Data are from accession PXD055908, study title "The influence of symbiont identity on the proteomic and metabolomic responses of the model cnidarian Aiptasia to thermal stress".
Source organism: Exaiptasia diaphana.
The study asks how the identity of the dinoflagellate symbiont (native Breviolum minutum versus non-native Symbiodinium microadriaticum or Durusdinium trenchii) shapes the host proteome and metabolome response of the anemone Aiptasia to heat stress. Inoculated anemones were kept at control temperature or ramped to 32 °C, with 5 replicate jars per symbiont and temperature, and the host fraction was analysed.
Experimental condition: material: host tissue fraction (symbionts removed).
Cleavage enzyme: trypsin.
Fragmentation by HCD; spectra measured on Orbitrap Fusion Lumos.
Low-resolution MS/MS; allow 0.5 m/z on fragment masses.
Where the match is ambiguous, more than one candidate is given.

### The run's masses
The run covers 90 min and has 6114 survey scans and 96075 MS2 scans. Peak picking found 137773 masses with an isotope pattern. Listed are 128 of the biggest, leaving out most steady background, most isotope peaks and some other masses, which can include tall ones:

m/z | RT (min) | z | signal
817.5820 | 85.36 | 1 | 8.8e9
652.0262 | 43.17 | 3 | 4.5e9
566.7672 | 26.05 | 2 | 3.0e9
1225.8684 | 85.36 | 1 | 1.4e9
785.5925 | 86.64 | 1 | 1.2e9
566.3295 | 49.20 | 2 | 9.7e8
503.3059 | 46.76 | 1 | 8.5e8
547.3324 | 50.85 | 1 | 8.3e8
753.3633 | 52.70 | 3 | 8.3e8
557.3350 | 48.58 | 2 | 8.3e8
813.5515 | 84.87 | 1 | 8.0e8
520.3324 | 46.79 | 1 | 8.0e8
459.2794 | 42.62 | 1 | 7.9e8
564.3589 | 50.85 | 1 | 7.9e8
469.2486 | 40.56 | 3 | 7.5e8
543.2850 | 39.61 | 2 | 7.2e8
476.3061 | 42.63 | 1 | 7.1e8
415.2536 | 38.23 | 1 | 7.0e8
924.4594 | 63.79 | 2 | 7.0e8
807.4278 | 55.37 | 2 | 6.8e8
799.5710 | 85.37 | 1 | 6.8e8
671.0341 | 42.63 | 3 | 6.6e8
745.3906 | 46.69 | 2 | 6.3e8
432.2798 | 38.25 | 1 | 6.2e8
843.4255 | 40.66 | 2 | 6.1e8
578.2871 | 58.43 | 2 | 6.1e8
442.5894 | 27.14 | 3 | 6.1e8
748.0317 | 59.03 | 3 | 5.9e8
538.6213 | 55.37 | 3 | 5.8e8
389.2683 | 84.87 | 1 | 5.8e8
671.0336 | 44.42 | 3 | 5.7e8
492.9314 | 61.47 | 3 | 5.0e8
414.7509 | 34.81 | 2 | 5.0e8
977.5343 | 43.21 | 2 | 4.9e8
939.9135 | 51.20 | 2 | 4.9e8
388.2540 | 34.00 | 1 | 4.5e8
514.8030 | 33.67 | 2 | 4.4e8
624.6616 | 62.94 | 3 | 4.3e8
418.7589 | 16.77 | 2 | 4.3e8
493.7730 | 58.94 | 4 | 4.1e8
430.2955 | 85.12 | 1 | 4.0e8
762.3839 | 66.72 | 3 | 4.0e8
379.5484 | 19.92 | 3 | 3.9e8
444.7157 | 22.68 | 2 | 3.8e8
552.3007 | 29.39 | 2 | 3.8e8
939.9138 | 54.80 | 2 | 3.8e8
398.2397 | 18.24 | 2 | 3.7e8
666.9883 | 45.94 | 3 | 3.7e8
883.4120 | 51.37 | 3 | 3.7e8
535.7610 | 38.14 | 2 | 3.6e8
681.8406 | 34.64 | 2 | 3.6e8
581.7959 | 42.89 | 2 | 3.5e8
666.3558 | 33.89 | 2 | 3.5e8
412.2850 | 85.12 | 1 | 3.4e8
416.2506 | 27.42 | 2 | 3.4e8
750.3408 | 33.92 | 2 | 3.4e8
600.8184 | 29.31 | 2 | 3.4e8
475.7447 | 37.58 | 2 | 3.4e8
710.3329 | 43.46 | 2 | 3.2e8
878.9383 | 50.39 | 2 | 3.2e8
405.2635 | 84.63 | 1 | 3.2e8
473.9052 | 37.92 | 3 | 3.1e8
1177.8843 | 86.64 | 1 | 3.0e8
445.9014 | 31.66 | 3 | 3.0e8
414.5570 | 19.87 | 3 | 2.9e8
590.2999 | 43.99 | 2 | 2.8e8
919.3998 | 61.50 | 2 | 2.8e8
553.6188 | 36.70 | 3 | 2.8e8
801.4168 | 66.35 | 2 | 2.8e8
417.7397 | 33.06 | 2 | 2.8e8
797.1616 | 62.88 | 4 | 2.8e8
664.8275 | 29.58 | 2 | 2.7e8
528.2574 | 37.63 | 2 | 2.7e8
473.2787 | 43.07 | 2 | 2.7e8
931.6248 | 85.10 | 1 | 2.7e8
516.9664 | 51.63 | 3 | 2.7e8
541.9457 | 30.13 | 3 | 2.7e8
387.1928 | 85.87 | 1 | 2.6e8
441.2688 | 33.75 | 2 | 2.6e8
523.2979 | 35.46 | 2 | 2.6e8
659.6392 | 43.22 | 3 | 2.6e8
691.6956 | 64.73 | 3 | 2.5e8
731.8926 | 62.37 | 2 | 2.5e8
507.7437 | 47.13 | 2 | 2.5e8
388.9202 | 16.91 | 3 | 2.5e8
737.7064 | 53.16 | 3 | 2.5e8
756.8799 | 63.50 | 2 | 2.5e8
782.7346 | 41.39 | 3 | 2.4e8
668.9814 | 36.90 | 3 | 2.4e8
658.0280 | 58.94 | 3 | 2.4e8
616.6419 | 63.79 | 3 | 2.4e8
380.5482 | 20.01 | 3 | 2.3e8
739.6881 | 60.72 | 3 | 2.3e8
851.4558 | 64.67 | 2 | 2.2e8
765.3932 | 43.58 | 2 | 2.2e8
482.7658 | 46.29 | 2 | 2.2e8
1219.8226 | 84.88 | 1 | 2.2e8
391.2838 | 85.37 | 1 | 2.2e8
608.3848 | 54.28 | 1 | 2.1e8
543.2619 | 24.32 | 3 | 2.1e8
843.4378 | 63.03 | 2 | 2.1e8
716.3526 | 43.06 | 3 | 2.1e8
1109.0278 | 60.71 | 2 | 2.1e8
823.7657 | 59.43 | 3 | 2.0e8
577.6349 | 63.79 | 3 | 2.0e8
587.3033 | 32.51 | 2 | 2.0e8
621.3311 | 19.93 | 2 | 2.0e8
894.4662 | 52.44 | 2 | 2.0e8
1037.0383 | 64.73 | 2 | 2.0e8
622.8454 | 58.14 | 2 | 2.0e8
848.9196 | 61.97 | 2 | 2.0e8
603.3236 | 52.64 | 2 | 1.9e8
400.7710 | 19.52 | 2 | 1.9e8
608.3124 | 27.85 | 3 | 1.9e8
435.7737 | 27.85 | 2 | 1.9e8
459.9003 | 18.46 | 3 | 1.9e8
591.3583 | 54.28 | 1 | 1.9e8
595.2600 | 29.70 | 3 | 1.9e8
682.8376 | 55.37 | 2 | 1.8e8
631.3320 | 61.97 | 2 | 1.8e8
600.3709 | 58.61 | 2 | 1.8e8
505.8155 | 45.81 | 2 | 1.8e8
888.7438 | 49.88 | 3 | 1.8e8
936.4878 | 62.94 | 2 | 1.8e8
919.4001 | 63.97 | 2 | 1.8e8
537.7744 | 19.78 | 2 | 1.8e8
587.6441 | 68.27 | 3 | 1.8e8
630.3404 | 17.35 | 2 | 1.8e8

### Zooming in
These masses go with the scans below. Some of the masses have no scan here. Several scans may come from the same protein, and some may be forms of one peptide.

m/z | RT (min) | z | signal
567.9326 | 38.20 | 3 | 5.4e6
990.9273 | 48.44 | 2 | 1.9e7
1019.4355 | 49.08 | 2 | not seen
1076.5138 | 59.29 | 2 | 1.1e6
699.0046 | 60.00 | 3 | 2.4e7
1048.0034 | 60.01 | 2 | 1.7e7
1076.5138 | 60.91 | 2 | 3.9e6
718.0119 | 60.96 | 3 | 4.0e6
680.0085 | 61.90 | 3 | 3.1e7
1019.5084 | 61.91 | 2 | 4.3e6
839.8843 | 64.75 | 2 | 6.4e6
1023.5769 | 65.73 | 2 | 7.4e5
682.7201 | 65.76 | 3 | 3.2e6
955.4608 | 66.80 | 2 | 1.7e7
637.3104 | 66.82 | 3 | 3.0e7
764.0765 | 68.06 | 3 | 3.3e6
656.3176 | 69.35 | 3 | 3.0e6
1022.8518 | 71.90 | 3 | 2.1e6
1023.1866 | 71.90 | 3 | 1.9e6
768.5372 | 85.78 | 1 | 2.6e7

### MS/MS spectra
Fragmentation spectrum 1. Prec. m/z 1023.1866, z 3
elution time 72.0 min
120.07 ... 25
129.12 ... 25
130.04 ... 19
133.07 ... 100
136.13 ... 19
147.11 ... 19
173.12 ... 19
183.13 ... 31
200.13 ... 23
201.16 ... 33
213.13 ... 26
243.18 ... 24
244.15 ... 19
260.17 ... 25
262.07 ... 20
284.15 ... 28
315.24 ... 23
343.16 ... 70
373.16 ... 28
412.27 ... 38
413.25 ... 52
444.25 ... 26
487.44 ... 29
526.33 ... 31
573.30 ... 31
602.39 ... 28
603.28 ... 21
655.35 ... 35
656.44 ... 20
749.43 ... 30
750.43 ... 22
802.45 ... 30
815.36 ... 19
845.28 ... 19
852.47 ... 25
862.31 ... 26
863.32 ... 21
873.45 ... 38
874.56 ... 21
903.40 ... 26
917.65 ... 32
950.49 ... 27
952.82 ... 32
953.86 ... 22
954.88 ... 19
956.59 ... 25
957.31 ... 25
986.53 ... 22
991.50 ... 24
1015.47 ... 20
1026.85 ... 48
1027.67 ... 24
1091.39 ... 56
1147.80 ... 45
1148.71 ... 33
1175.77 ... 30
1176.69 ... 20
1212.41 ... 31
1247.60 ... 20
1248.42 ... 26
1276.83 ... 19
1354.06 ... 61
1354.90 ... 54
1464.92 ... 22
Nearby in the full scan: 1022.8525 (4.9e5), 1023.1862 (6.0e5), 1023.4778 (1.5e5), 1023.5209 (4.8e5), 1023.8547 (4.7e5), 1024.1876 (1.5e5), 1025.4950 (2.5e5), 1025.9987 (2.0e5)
Ions assigned: b(3)-H2O = 343.16; y(24)++ = 1354.06; y(19)++ = 1091.39; y(18)++ = 1026.85; y(20)++ = 1147.80; b(2) = 201.16; y(16)++ = 917.65; y(17)++ = 952.82; b(2)-H2O = 183.13; y(21)++ = 1212.41; b(5) = 573.30; y(10) = 1175.77; y(6) = 749.43; y(4) = 487.44; y(5) = 602.39; immonium F = 120.07; y(25)+++ = 956.59; y(1)-H2O = 129.12; y(2) = 260.17; y(2)-NH3 = 243.18; y(13) = 1464.92; y(10) M+1 = 1176.69; b(9) = 1015.47; y(22)++ = 1247.60; y(11) = 1276.83; a(2) = 173.12; y(1) = 147.11
Leading candidate: VTC[Carbamidomethyl]PDAELEFAIQQSTTGKQLFDQVIK at M+1, 99%

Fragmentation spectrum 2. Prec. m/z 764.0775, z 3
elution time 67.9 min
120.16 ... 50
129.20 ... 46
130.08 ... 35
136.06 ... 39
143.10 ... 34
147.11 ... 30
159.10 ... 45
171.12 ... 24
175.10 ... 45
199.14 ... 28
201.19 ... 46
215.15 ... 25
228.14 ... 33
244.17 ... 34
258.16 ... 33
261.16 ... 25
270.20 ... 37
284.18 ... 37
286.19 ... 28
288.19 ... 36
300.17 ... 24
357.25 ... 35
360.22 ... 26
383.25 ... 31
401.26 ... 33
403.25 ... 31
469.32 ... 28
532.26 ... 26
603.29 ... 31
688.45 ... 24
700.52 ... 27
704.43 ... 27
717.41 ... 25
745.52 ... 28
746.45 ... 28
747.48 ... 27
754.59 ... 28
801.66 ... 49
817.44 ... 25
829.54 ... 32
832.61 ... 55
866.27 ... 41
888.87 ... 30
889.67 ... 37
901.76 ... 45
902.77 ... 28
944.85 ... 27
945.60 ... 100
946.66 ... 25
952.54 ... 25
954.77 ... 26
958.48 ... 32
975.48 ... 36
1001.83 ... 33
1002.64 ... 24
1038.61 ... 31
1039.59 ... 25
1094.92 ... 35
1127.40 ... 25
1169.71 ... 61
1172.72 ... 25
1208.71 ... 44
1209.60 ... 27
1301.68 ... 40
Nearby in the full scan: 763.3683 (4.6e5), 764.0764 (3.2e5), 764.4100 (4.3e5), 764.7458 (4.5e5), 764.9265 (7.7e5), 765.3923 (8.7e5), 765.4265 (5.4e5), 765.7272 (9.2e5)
Ions assigned: y(17)++ = 945.60; y(15)++ = 832.61; y(1)-H2O = 129.20; b(2) = 159.10; y(10) = 1208.71; immonium Y = 136.06; b(3)-H2O = 270.20; b(3) = 288.19; b(4) = 401.26; y(8) = 1038.61; y(1) = 147.11; y(16)++ = 888.87; y(13)++ = 754.59; y(20)+++ or y(13)-H2O++ = 745.52; y(10) M+1 = 1209.60; y(8) M+1 = 1039.59
Leading candidate: GTELLLGVDALGLNIYEKEDK, 90%

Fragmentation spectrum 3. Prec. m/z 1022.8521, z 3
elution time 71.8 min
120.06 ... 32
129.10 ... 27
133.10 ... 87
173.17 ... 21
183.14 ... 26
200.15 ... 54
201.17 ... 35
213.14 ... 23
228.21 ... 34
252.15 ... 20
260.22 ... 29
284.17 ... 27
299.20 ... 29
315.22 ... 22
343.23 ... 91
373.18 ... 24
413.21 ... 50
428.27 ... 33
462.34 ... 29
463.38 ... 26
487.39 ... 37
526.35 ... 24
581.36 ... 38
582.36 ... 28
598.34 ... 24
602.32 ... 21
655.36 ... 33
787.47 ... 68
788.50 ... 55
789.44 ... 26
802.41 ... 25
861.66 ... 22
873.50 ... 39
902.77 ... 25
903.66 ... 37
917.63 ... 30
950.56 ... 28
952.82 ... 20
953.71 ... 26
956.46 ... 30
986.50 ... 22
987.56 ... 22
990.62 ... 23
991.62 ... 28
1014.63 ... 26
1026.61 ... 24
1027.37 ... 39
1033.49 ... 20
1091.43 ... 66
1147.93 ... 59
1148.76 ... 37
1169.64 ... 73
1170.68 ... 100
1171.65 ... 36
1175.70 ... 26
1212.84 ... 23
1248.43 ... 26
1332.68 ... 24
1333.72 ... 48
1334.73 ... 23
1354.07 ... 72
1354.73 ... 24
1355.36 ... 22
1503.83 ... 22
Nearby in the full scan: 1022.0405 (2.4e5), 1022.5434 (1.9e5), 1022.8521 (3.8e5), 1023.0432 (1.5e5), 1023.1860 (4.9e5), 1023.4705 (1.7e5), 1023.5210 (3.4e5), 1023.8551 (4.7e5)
Ions assigned: b(3)-H2O = 343.23; y(24)++ = 1354.07; y(19)++ = 1091.43; y(20)++ = 1147.93; y(4) = 487.39; immonium F = 120.06; y(25)+++ = 956.46; y(16)++ = 917.63; y(2) = 260.22; y(1)-H2O = 129.10; b(2)-H2O = 183.14; y(10) = 1175.70; y(18)++ = 1026.61; b(24)++ = 1354.73; y(8) = 990.62; a(2) = 173.17; y(5) = 602.32
Leading candidate: VTC[Carbamidomethyl]PDAELEFAIQQSTTGKQLFDQVIK, 99%

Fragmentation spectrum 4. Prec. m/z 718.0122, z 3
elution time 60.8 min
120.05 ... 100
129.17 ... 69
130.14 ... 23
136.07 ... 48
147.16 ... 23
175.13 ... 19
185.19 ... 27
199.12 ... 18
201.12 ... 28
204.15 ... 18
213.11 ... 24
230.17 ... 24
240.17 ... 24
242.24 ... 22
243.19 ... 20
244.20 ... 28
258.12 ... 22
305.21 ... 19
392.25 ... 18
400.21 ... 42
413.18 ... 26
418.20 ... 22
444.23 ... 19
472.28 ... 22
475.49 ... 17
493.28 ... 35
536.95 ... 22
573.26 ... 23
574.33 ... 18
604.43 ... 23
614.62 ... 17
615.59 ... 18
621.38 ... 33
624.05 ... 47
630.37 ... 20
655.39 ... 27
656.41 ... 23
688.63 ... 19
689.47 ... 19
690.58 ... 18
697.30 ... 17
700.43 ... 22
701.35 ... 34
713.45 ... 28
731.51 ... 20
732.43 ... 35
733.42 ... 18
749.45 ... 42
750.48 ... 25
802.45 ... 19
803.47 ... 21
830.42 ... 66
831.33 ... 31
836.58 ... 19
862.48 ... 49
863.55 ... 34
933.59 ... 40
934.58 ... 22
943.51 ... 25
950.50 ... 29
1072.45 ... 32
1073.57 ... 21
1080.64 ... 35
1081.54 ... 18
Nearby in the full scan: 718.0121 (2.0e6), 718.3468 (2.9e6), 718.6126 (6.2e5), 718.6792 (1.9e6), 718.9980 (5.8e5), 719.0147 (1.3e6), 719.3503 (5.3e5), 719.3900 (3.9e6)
Ions assigned: immonium F = 120.05; a(1) or y(1)-H2O = 129.17; b(7) or b(14)++ = 830.42; y(8) = 862.48; y(7) = 749.45; b(3)-H2O = 400.21; y(9) = 933.59; y(5) = 493.28; y(10) = 1080.64; y(7)-NH3 = 732.43; y(8) M+1 = 863.55; b(6) = 701.35; y(6) = 621.38; b(9) = 1072.45; y(7) M+1 = 750.48; b(8) = 943.51; a(2) = 230.17; b(2)-H2O = 240.17; y(1) = 147.16; b(2) = 258.12; b(3) = 418.20; b(9)++ = 536.95; y(9) M+1 = 934.58; b(9) M+1 = 1073.57; b(5) = 630.37; y(3) = 305.21; y(7)-NH3 M+1 = 733.42; y(2) = 204.15; y(10) M+1 = 1081.54
Leading candidate: [Carbamidomethyl]-VTC[Carbamidomethyl]PDAELEFAIQQSTTGK, 65%

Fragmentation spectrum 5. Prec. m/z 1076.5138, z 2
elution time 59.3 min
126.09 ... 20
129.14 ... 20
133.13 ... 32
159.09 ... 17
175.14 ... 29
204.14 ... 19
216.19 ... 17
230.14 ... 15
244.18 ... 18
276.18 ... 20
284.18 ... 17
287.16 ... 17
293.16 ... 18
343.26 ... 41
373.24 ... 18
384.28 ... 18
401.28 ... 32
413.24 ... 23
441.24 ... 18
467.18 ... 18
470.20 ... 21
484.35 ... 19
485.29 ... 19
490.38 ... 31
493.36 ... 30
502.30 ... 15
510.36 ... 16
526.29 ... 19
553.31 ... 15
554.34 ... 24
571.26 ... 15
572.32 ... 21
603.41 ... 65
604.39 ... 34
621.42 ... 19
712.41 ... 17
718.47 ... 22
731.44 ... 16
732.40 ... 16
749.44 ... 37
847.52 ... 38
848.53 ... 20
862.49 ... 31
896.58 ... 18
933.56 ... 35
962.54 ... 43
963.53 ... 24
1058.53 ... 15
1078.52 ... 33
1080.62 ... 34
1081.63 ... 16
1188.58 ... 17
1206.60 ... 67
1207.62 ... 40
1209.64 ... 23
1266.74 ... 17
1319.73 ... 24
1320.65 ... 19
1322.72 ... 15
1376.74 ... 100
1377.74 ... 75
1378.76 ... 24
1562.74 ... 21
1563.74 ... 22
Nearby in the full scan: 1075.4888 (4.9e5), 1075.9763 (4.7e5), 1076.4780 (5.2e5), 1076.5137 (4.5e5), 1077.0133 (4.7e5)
Ions assigned: b(3)-H2O = 343.26; y(7) = 749.44; y(9) = 933.56; y(10) = 1080.62; y(8) = 862.49; y(5) = 493.36; y(11) = 1209.64; y(1)-H2O = 129.14; y(6) = 621.42; y(2) = 204.14; y(16)++ = 896.58; b(4)-NH3 = 441.24; y(7)-NH3 = 732.40; y(10) M+1 = 1081.63; y(7)-H2O = 731.44; y(12) = 1322.72
Leading candidate: VTC[Carbamidomethyl]PDAE[Carbamidomethyl]LEFAIQQSTTGK, 35%; alternatively VTC[Carbamidomethyl]PD[Carbamidomethyl]AELEFAIQQSTTGK, 35%

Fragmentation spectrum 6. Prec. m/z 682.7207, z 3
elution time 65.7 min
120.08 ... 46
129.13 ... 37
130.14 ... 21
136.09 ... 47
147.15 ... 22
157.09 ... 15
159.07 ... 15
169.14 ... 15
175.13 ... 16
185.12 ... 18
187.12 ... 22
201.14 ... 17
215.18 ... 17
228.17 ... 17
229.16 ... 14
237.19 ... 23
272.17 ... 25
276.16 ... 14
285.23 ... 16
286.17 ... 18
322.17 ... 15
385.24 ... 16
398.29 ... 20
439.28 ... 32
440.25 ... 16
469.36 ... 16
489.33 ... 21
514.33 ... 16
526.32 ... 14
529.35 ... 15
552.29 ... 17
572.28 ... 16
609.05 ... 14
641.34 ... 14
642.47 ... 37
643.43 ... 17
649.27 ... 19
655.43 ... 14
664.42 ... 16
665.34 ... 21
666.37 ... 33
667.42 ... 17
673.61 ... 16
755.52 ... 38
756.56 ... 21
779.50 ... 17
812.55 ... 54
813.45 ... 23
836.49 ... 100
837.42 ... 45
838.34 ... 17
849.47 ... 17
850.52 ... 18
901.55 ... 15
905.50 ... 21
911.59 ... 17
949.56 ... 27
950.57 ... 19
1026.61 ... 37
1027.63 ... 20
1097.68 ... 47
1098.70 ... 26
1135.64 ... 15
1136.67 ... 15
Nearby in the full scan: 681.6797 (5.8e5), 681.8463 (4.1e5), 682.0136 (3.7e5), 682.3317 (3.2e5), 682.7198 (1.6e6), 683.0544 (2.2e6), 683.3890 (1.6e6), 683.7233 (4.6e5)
Ions assigned: y(7) = 836.49; b(8) = 812.55; b(11) = 1097.68; immonium Y = 136.09; y(7) M+1 = 837.42; b(7) = 755.52; y(1)-H2O = 129.13; b(10) = 1026.61; b(6) = 642.47; y(5) = 666.37; y(3) = 439.28; y(8) = 949.56; b(11) M+1 = 1098.70; b(8) M+1 = 813.45; y(1) = 147.15; b(7) M+1 = 756.56; b(4)-H2O = 398.29; b(10) M+1 = 1027.63; y(4) = 552.29; b(6) M+1 = 643.43; y(5) M+1 = 667.42; b(9) = 911.59; y(6) = 779.50; b(5) = 529.35; y(10) = 1135.64; b(2)-NH3 = 169.14; y(2) = 276.16; y(11)-H2O++ = 609.05
Leading candidate: KGTELLLGVDALGLNIYEK, 99%

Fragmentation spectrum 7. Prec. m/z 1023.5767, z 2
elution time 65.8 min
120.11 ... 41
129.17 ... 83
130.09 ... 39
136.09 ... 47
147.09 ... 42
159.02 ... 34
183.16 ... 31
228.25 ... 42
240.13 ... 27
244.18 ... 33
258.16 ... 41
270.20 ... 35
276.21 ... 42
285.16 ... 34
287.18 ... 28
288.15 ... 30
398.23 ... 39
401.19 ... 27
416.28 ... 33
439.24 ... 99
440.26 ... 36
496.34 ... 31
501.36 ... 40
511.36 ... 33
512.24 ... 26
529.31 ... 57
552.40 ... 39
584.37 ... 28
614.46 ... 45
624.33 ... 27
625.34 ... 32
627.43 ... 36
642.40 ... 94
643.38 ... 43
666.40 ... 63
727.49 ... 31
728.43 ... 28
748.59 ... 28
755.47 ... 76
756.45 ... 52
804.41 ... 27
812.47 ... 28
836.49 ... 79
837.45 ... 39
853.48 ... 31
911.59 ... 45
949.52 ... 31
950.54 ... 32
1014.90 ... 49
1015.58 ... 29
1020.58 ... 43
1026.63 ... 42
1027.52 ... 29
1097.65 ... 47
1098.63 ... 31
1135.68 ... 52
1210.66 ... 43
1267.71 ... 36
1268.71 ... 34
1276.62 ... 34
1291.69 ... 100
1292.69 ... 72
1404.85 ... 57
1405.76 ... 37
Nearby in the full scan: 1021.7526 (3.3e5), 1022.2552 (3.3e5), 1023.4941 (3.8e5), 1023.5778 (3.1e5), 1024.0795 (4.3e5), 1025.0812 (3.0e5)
The same neutral mass as scan 6, in a different charge state and at about the same time. The peaks in common include scan 6's y(1), y(2), y(3), y(4), y(5), y(7), y(8) and y(10).
Ions assigned: y(12) = 1291.69; y(3) = 439.24; b(6) = 642.40; y(1)-H2O = 129.17; y(7) = 836.49; b(7) = 755.47; y(12) M+1 = 1292.69; y(5) = 666.40; y(13) = 1404.85; b(5) = 529.31; y(10) = 1135.68; prec-H2O++ = 1014.90; immonium Y = 136.09; b(11) = 1097.65; a(6) = 614.46; b(9) = 911.59; b(12) = 1210.66; b(6) M+1 = 643.38; y(9) = 1020.58; y(1) = 147.09; b(10) = 1026.63; y(2) = 276.21; a(5) = 501.36; y(4) = 552.40; b(4)-H2O = 398.23; y(7) M+1 = 837.45; y(13) M+1 = 1405.76; b(13) = 1267.71; y(3) M+1 = 440.26; b(3)-NH3 = 270.20; b(13) M+1 = 1268.71; b(4) = 416.28; b(6)-NH3 = 625.34; b(11) M+1 = 1098.63; y(8) = 949.52; b(10) M+1 = 1027.52; b(3) = 287.18; b(8) = 812.47; b(16)++ = 804.41; b(6)-H2O = 624.33
Leading candidate: KGTELLLGVDALGLNIYEK, 99%

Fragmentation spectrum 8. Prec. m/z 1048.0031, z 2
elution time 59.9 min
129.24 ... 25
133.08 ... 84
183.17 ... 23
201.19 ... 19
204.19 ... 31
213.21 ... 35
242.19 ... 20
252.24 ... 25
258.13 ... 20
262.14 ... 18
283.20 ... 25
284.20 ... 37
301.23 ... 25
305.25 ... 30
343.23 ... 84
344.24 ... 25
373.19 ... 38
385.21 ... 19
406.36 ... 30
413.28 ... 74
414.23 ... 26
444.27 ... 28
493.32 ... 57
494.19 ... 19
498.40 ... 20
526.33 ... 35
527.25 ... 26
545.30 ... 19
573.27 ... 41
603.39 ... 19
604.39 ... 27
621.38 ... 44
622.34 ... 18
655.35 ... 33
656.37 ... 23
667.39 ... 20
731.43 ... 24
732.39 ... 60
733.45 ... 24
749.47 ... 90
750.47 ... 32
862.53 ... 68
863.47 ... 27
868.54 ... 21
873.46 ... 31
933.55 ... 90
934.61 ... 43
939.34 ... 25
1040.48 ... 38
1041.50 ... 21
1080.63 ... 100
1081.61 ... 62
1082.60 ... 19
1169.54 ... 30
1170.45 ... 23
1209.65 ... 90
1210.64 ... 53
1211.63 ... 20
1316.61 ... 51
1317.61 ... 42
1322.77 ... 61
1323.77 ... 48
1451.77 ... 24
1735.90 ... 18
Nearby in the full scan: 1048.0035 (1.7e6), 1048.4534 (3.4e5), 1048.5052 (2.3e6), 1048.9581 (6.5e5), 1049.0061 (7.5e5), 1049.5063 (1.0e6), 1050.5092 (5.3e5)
Ions assigned: y(10) = 1080.63; y(7) = 749.47; y(9) = 933.55; y(11) = 1209.65; b(3)-H2O = 343.23; y(8) = 862.53; y(10) M+1 = 1081.61; y(12) = 1322.77; y(7)-NH3 = 732.39; y(5) = 493.32; y(11) M+1 = 1210.64; y(12) M+1 = 1323.77; y(6) = 621.38; y(9) M+1 = 934.61; b(5) = 573.27; y(7) M+1 = 750.47; y(2) = 204.19; y(3) = 305.25; y(4) = 406.36; y(6)-NH3 = 604.39; y(8) M+1 = 863.47; y(1)-H2O = 129.24; y(7)-H2O = 731.43; y(7)-NH3 M+1 = 733.45; y(13) = 1451.77; b(2)-H2O = 183.17; y(5) M+1 = 494.19; a(5) = 545.30; y(6)-H2O = 603.39; b(2) = 201.19; y(6) M+1 = 622.34
Leading candidate: VTC[Carbamidomethyl]PDAELEFAIQQSTTGK, 99%

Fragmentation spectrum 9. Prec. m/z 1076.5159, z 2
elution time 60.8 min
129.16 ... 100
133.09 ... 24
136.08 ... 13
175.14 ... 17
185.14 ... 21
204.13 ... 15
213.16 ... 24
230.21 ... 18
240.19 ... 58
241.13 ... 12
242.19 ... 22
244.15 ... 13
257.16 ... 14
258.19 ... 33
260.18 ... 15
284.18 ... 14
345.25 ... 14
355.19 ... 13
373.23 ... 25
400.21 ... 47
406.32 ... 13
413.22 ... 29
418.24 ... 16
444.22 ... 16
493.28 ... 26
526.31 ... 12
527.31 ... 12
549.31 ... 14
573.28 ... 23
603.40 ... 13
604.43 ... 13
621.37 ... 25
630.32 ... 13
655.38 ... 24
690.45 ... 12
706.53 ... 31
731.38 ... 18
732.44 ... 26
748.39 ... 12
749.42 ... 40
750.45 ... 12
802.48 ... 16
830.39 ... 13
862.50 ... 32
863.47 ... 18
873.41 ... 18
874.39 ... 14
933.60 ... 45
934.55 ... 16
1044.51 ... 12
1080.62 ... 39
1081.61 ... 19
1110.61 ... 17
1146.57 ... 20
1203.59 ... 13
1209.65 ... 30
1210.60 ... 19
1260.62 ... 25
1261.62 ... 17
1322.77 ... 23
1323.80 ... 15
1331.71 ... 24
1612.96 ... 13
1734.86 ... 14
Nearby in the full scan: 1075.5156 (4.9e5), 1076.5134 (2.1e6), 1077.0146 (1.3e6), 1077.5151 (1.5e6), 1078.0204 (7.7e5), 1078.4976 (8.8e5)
Relative to scan 8, the neutral mass is about 57.03 Da heavier. Recurring here: that scan's y(5), y(6), y(7), y(8), y(9), y(10), y(11) and y(12). Shifted by that mass: that scan's b(2) to 258.19, b(5) to 630.32.
Ions assigned: a(1) = 129.16; b(2)-H2O = 240.19; b(3)-H2O = 400.21; y(9) = 933.60; y(7) = 749.42; y(10) = 1080.62; b(2) = 258.19; y(8) = 862.50; y(11) = 1209.65; y(7)-NH3 = 732.44; y(5) = 493.28; y(6) = 621.37; y(12) = 1322.77; y(10) M+1 = 1081.61; y(11) M+1 = 1210.60; y(7)-H2O = 731.38; a(2) = 230.21; y(8) M+1 = 863.47; a(7) = 802.48; y(9) M+1 = 934.55; b(3) = 418.24; y(12) M+1 = 1323.80; y(2) = 204.13; y(16) = 1734.86; y(4) = 406.32; b(7) = 830.39; y(6)-H2O = 603.40; b(5) = 630.32; a(9) = 1044.51; y(7) M+1 = 750.45
Leading candidate: [Carbamidomethyl]-VTC[Carbamidomethyl]PDAELEFAIQQSTTGK, 75%

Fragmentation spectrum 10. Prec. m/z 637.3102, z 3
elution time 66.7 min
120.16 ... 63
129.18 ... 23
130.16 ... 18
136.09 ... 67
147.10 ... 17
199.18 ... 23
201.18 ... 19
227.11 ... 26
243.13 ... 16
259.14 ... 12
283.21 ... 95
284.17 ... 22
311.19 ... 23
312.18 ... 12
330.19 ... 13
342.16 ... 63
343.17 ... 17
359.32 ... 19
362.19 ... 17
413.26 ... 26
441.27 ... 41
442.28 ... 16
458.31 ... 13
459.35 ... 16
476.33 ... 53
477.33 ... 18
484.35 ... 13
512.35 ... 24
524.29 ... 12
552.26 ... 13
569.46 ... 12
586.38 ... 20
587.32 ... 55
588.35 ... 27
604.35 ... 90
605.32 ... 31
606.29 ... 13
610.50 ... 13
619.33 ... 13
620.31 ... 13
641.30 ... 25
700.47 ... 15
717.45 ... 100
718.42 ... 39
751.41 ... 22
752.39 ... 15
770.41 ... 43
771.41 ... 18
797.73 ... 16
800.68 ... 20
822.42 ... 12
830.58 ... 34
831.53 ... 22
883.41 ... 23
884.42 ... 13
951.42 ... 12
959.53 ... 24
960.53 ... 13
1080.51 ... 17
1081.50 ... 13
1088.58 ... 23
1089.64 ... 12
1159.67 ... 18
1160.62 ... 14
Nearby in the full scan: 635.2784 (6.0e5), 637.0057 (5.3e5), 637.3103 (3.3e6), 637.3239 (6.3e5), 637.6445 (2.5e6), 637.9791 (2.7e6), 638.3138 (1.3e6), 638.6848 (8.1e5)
Ions assigned: y(6) = 717.45; a(2) = 283.21; y(5) = 604.35; immonium Y = 136.09; immonium F = 120.16; y(5)-NH3 = 587.32; y(4) = 476.33; y(6) M+1 = 718.42; y(7) = 830.58; y(5) M+1 = 605.32; y(5)-NH3 M+1 = 588.35; y(8) = 959.53; y(1)-H2O = 129.18; y(9) = 1088.58; b(2) = 311.19; b(6) = 751.41; y(7) M+1 = 831.53; y(14)++ = 800.68; y(5)-H2O = 586.38; y(6)++ = 359.32; y(10) = 1159.67; y(4) M+1 = 477.33; y(3) = 362.19; b(9) = 1080.51; y(1) = 147.10; y(10) M+1 = 1160.62; y(8) M+1 = 960.53; y(4)-H2O = 458.31; b(9) M+1 = 1081.50; b(7) = 822.42; y(9) M+1 = 1089.64; b(8) = 951.42
Leading candidate: FYPEDVAEELIQNNTK, 99%

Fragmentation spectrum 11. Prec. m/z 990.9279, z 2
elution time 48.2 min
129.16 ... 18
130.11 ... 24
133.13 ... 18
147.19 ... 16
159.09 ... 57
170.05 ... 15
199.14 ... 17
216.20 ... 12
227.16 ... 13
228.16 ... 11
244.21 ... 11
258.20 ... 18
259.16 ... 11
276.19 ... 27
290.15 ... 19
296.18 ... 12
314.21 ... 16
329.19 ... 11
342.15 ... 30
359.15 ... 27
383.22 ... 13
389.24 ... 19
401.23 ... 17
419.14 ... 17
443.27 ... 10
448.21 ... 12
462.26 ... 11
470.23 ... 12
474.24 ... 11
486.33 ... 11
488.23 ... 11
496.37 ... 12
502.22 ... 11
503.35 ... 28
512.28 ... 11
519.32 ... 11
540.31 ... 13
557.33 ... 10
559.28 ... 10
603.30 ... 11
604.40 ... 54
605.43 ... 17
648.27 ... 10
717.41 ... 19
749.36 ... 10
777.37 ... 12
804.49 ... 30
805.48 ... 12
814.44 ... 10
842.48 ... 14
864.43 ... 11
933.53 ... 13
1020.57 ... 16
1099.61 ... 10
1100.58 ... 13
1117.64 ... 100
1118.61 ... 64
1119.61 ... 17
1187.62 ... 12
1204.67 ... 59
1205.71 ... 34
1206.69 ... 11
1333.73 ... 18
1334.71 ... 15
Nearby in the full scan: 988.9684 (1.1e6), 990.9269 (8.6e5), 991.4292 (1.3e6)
Ions assigned: y(10) = 1117.64; y(10) M+1 = 1118.61; y(11) = 1204.67; y(5) = 604.40; y(11) M+1 = 1205.71; y(7) = 804.49; y(4) = 503.35; y(2) = 276.19; b(3) = 359.15; y(1)-NH3 = 130.11; y(3) = 389.24; y(6) = 717.41; y(12) = 1333.73; y(1)-H2O = 129.16; y(2)-H2O = 258.20; y(5) M+1 = 605.43; y(9) = 1020.57; y(1) = 147.19; y(12) M+1 = 1334.71; y(8) = 933.53; y(10)-NH3 = 1100.58; y(11)-NH3 = 1187.62; b(6) = 777.37; a(2) = 216.20; y(7) M+1 = 805.48; b(7) = 864.43; b(2) = 244.21; b(4) = 519.32; y(4)-NH3 = 486.33; b(5) = 648.27; y(10)-H2O = 1099.61; a(6) = 749.36
Leading candidate: WGDC[Carbamidomethyl]EESPSESITNLEK, 99%

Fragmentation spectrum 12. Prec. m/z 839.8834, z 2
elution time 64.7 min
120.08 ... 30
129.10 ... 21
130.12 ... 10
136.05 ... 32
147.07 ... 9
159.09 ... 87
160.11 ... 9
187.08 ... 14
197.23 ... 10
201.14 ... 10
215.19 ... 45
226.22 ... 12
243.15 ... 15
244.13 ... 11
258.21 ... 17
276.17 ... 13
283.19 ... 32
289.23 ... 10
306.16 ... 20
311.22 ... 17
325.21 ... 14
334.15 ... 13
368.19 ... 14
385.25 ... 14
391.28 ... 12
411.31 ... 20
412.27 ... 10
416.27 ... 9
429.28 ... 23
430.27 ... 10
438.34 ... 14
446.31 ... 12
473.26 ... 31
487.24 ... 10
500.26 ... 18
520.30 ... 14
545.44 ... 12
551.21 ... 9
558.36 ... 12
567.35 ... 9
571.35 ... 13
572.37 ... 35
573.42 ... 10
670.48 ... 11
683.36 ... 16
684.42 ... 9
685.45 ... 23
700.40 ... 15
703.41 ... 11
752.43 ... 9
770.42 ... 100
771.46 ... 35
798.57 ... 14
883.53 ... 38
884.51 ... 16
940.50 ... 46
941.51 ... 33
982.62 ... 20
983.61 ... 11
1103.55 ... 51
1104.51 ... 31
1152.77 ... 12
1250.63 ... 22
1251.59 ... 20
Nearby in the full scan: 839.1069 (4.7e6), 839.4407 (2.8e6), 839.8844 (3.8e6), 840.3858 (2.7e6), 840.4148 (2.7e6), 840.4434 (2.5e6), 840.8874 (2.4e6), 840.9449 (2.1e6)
Ions assigned: y(6) = 770.42; immonium W = 159.09; y(9) = 1103.55; y(8) = 940.50; a(2) = 215.19; y(7) = 883.53; y(6) M+1 = 771.46; y(8) M+1 = 941.51; immonium Y = 136.05; y(9) M+1 = 1104.51; immonium F = 120.08; b(3) = 429.28; y(10) = 1250.63; y(1)-H2O = 129.10; y(10) M+1 = 1251.59; b(3)-H2O = 411.31; y(2)-H2O = 258.21; y(5) = 683.36; y(7) M+1 = 884.51; b(2) = 243.15; y(4) = 520.30; y(2) = 276.17; y(3) = 391.28; b(4)-H2O = 558.36; y(5) M+1 = 684.42; y(1) = 147.07
Leading candidate: EIWFYGLSYEDEK, 99%

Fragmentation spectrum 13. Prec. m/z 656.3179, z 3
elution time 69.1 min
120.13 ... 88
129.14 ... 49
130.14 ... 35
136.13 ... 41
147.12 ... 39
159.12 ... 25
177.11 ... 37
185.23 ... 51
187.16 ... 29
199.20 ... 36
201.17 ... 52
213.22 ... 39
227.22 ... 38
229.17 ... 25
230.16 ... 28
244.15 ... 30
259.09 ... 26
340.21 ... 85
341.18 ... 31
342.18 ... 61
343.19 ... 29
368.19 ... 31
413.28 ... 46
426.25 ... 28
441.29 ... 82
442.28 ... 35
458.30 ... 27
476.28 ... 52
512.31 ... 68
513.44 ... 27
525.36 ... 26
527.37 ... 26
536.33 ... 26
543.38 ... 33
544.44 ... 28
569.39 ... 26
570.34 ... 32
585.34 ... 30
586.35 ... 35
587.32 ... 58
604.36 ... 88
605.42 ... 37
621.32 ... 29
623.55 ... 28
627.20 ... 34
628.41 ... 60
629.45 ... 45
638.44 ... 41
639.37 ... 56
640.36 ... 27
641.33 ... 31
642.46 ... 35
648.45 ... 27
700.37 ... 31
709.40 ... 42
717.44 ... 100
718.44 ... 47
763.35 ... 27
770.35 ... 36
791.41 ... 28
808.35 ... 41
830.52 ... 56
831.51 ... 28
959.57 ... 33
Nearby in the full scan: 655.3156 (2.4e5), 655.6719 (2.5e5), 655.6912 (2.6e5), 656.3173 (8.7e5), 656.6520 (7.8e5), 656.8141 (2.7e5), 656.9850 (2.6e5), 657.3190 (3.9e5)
Against scan 10, this peptide measures about 57.02 Da heavier. The peaks in common include scan 10's y(1), y(4), y(5), y(6), y(7) and y(8). Shifted by that mass: scan 10's b(2) to 368.19, b(6) to 808.35.
Ions assigned: y(6) = 717.44; immonium F = 120.13; y(5) = 604.36; a(2) = 340.21; y(7) = 830.52; y(4) = 476.28; y(1)-H2O = 129.14; y(6) M+1 = 718.44; b(5) = 709.40; b(6) = 808.35; immonium Y = 136.13; y(1) = 147.12; a(1) = 177.11; y(5) M+1 = 605.42; y(8) = 959.57; b(2) = 368.19; y(11)-NH3++ or y(11)-H2O++ = 621.32; y(7) M+1 = 831.51; y(14)-H2O++ or b(6)-NH3 = 791.41; y(2)-H2O = 230.16; y(4)-H2O = 458.30; b(9)++ = 569.39
Leading candidate: [Carbamidomethyl]-FYPEDVAEELIQNNTK, 65%

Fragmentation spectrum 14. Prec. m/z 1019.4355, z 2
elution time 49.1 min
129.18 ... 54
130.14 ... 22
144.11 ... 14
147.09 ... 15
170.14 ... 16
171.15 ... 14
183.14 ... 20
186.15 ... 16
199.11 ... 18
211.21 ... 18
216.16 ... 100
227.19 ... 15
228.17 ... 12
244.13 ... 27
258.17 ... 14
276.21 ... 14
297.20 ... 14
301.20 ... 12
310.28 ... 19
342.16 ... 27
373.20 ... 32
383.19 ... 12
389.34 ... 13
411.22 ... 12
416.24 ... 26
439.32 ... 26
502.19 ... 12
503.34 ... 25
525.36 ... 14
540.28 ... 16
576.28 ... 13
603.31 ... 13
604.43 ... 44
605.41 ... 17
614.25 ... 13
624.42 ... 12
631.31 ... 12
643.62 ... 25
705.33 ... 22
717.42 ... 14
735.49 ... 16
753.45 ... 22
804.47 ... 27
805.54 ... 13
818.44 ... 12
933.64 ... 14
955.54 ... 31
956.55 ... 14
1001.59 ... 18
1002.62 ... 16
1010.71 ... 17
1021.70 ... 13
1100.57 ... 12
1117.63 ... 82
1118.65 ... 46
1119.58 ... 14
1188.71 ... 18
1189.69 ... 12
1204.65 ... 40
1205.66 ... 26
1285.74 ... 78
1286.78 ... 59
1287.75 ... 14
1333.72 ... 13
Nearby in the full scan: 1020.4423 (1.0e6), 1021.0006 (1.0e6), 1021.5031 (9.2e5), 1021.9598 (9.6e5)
Relative to scan 11, the neutral mass is about 57.02 Da heavier. Recurring here: scan 11's y(4), y(5), y(6), y(7), y(8), y(10), y(11) and y(12). Shifted by that mass: that scan's b(2) to 301.20, b(3) to 416.24, b(4) to 576.28, b(5) to 705.33.
Ions assigned: a(1) = 216.16; y(10) = 1117.63; y(1)-H2O = 129.18; y(10) M+1 = 1118.65; y(5) = 604.43; y(11) = 1204.65; y(7) = 804.47; b(1) = 244.13; y(11) M+1 = 1205.66; b(3) = 416.24; y(4) = 503.34; b(5) = 705.33; y(5) M+1 = 605.41; prec-H2O++ = 1010.71; y(1) = 147.09; y(6) = 717.42; y(2) = 276.21; y(2)-H2O = 258.17; y(8) = 933.64; y(12) = 1333.72; y(7) M+1 = 805.54; b(4) = 576.28; y(3) = 389.34; y(10)-NH3 = 1100.57; b(2) = 301.20
Leading candidate: [Carbamidomethyl]-WGDC[Carbamidomethyl]EESPSESITNLEK, 75%; alternatively WGDC[Carbamidomethyl]E[Carbamidomethyl]ESPSESITNLEK, 10%

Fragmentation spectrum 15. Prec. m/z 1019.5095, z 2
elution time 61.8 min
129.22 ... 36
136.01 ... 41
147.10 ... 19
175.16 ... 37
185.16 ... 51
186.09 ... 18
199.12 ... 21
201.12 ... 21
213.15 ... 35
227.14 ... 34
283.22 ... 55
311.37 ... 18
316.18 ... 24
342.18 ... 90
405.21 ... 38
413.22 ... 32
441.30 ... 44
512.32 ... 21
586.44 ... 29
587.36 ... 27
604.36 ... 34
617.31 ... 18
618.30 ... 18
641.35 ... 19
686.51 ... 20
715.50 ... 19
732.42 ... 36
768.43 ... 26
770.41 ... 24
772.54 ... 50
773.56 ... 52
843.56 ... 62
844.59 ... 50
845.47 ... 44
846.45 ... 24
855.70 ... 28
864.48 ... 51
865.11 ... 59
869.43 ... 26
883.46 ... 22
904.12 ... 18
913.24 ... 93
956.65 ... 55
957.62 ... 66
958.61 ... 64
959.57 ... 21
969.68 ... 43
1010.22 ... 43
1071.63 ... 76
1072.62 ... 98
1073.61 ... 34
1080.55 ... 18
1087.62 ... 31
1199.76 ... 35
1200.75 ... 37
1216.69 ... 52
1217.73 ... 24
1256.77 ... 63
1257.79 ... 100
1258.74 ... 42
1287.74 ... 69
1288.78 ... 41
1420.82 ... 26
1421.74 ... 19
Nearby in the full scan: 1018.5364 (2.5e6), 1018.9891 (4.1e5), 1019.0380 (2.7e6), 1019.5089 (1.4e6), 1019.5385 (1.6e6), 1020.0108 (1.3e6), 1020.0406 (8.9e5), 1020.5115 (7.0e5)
Against scan 10, this peptide measures about 128.10 Da heavier. Shared peaks include scan 10's b(2), b(9) and y(1). Shifted by that mass: scan 10's y(4) to 604.36 (y(5) here), y(5) to 732.42 (y(6) here), y(7) to 958.61 (y(8) here), y(8) to 1087.62 (y(9) here), y(9) to 1216.69 (y(10) here).
Ions assigned: y(11) = 1287.74; y(8) = 958.61; a(2) = 283.22; y(10) = 1216.69; y(15)++ = 864.48; prec-H2O++ = 1010.22; y(11) M+1 = 1288.78; immonium Y = 136.01; y(6) = 732.42; y(1)-H2O = 129.22; y(5) = 604.36; y(9) = 1087.62; y(5)-H2O = 586.44; y(15)-H2O++ = 855.70; y(10) M+1 = 1217.73; y(8) M+1 = 959.57; y(6)-NH3 = 715.50; y(1) = 147.10; b(9) = 1080.55; b(2) = 311.37
Leading candidate: FYPEDVAEELIQNNTKK, 99%

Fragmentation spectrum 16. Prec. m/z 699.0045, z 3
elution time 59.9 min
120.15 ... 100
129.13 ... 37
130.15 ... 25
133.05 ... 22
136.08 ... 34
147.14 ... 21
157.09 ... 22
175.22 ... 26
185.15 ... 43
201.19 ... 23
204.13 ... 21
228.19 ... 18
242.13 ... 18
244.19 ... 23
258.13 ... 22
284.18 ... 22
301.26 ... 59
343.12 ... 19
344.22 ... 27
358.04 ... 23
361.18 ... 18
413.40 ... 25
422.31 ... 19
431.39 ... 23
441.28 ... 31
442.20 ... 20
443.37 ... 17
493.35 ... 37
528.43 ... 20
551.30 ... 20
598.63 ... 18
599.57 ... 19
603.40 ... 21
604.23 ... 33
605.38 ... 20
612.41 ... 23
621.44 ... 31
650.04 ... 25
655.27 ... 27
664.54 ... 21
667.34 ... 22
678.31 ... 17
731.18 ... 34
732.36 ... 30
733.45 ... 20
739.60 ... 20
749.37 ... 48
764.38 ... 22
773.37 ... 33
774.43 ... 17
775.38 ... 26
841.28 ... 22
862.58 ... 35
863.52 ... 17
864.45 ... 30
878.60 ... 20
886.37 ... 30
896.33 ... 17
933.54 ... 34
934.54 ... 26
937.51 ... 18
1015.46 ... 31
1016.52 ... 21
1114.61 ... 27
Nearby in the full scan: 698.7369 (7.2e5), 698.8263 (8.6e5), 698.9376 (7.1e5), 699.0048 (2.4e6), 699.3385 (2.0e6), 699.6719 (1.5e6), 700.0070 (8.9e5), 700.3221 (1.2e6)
The same neutral mass as scan 8, at another charge and at about the same time. Shared peaks include scan 8's b(2), y(2), y(5), y(6), y(7), y(8) and y(9).
Ions assigned: immonium F = 120.15; y(7) = 749.37; y(1)-H2O = 129.13; y(5) = 493.35; y(8) = 862.58; y(9) = 933.54; b(7) = 773.37; b(9) = 1015.46; y(6) = 621.44; b(8) = 886.37; b(2) = 201.19; y(1) = 147.14; y(2) = 204.13; b(9) M+1 = 1016.52; y(6)-H2O = 603.40; b(3)-H2O = 343.12; b(17)-H2O++ = 937.51; b(3) = 361.18; y(8) M+1 = 863.52; b(7) M+1 = 774.43
Leading candidate: VTC[Carbamidomethyl]PDAELEFAIQQSTTGK, 99%

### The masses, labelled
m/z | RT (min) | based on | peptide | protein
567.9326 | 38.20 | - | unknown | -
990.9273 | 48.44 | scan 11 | WGDC[Carbamidomethyl]EESPSESITNLEK | FERM domain-containing protein (A0A913X903)
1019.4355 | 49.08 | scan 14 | [Carbamidomethyl]-WGDC[Carbamidomethyl]EESPSESITNLEK (site uncertain) | FERM domain-containing protein (A0A913X903)
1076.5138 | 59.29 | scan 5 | VTC[Carbamidomethyl]PDAE[Carbamidomethyl]LEFAIQQSTTGK (only a guess) | FERM domain-containing protein (A0A913X903), if the peptide is right
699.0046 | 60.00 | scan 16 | VTC[Carbamidomethyl]PDAELEFAIQQSTTGK | FERM domain-containing protein (A0A913X903)
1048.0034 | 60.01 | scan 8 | VTC[Carbamidomethyl]PDAELEFAIQQSTTGK | FERM domain-containing protein (A0A913X903)
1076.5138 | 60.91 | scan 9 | [Carbamidomethyl]-VTC[Carbamidomethyl]PDAELEFAIQQSTTGK (uncertain) | FERM domain-containing protein (A0A913X903), if the peptide is right
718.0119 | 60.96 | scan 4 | [Carbamidomethyl]-VTC[Carbamidomethyl]PDAELEFAIQQSTTGK (uncertain) | FERM domain-containing protein (A0A913X903), if the peptide is right
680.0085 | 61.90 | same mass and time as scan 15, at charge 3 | FYPEDVAEELIQNNTKK | FERM domain-containing protein (A0A913X903)
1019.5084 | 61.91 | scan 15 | FYPEDVAEELIQNNTKK | FERM domain-containing protein (A0A913X903)
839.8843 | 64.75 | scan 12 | EIWFYGLSYEDEK | FERM domain-containing protein (A0A913X903)
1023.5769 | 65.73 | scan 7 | KGTELLLGVDALGLNIYEK | FERM domain-containing protein (A0A913X903)
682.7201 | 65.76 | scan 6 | KGTELLLGVDALGLNIYEK | FERM domain-containing protein (A0A913X903)
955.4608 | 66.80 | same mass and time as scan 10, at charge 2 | FYPEDVAEELIQNNTK | FERM domain-containing protein (A0A913X903)
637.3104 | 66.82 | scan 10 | FYPEDVAEELIQNNTK | FERM domain-containing protein (A0A913X903)
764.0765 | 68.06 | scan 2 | GTELLLGVDALGLNIYEKEDK | FERM domain-containing protein (A0A913X903)
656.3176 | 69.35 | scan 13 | [Carbamidomethyl]-FYPEDVAEELIQNNTK (uncertain) | FERM domain-containing protein (A0A913X903), if the peptide is right
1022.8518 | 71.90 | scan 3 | VTC[Carbamidomethyl]PDAELEFAIQQSTTGKQLFDQVIK | FERM domain-containing protein (A0A913X903)
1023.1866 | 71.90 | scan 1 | VTC[Carbamidomethyl]PDAELEFAIQQSTTGKQLFDQVIK at M+1 | FERM domain-containing protein (A0A913X903)
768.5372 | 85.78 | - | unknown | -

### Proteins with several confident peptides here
- Scans 1, 2, 3, 6, 7, 8, 10, 11, 12, 14, 15 and 16: 8 peptides of FERM domain-containing protein (A0A913X903). These scans cover residues 9-35, 41-53, 84-100, 134-150 and 211-232 of its 565 residues. Scans 4, 5, 9 and 13 may belong here too.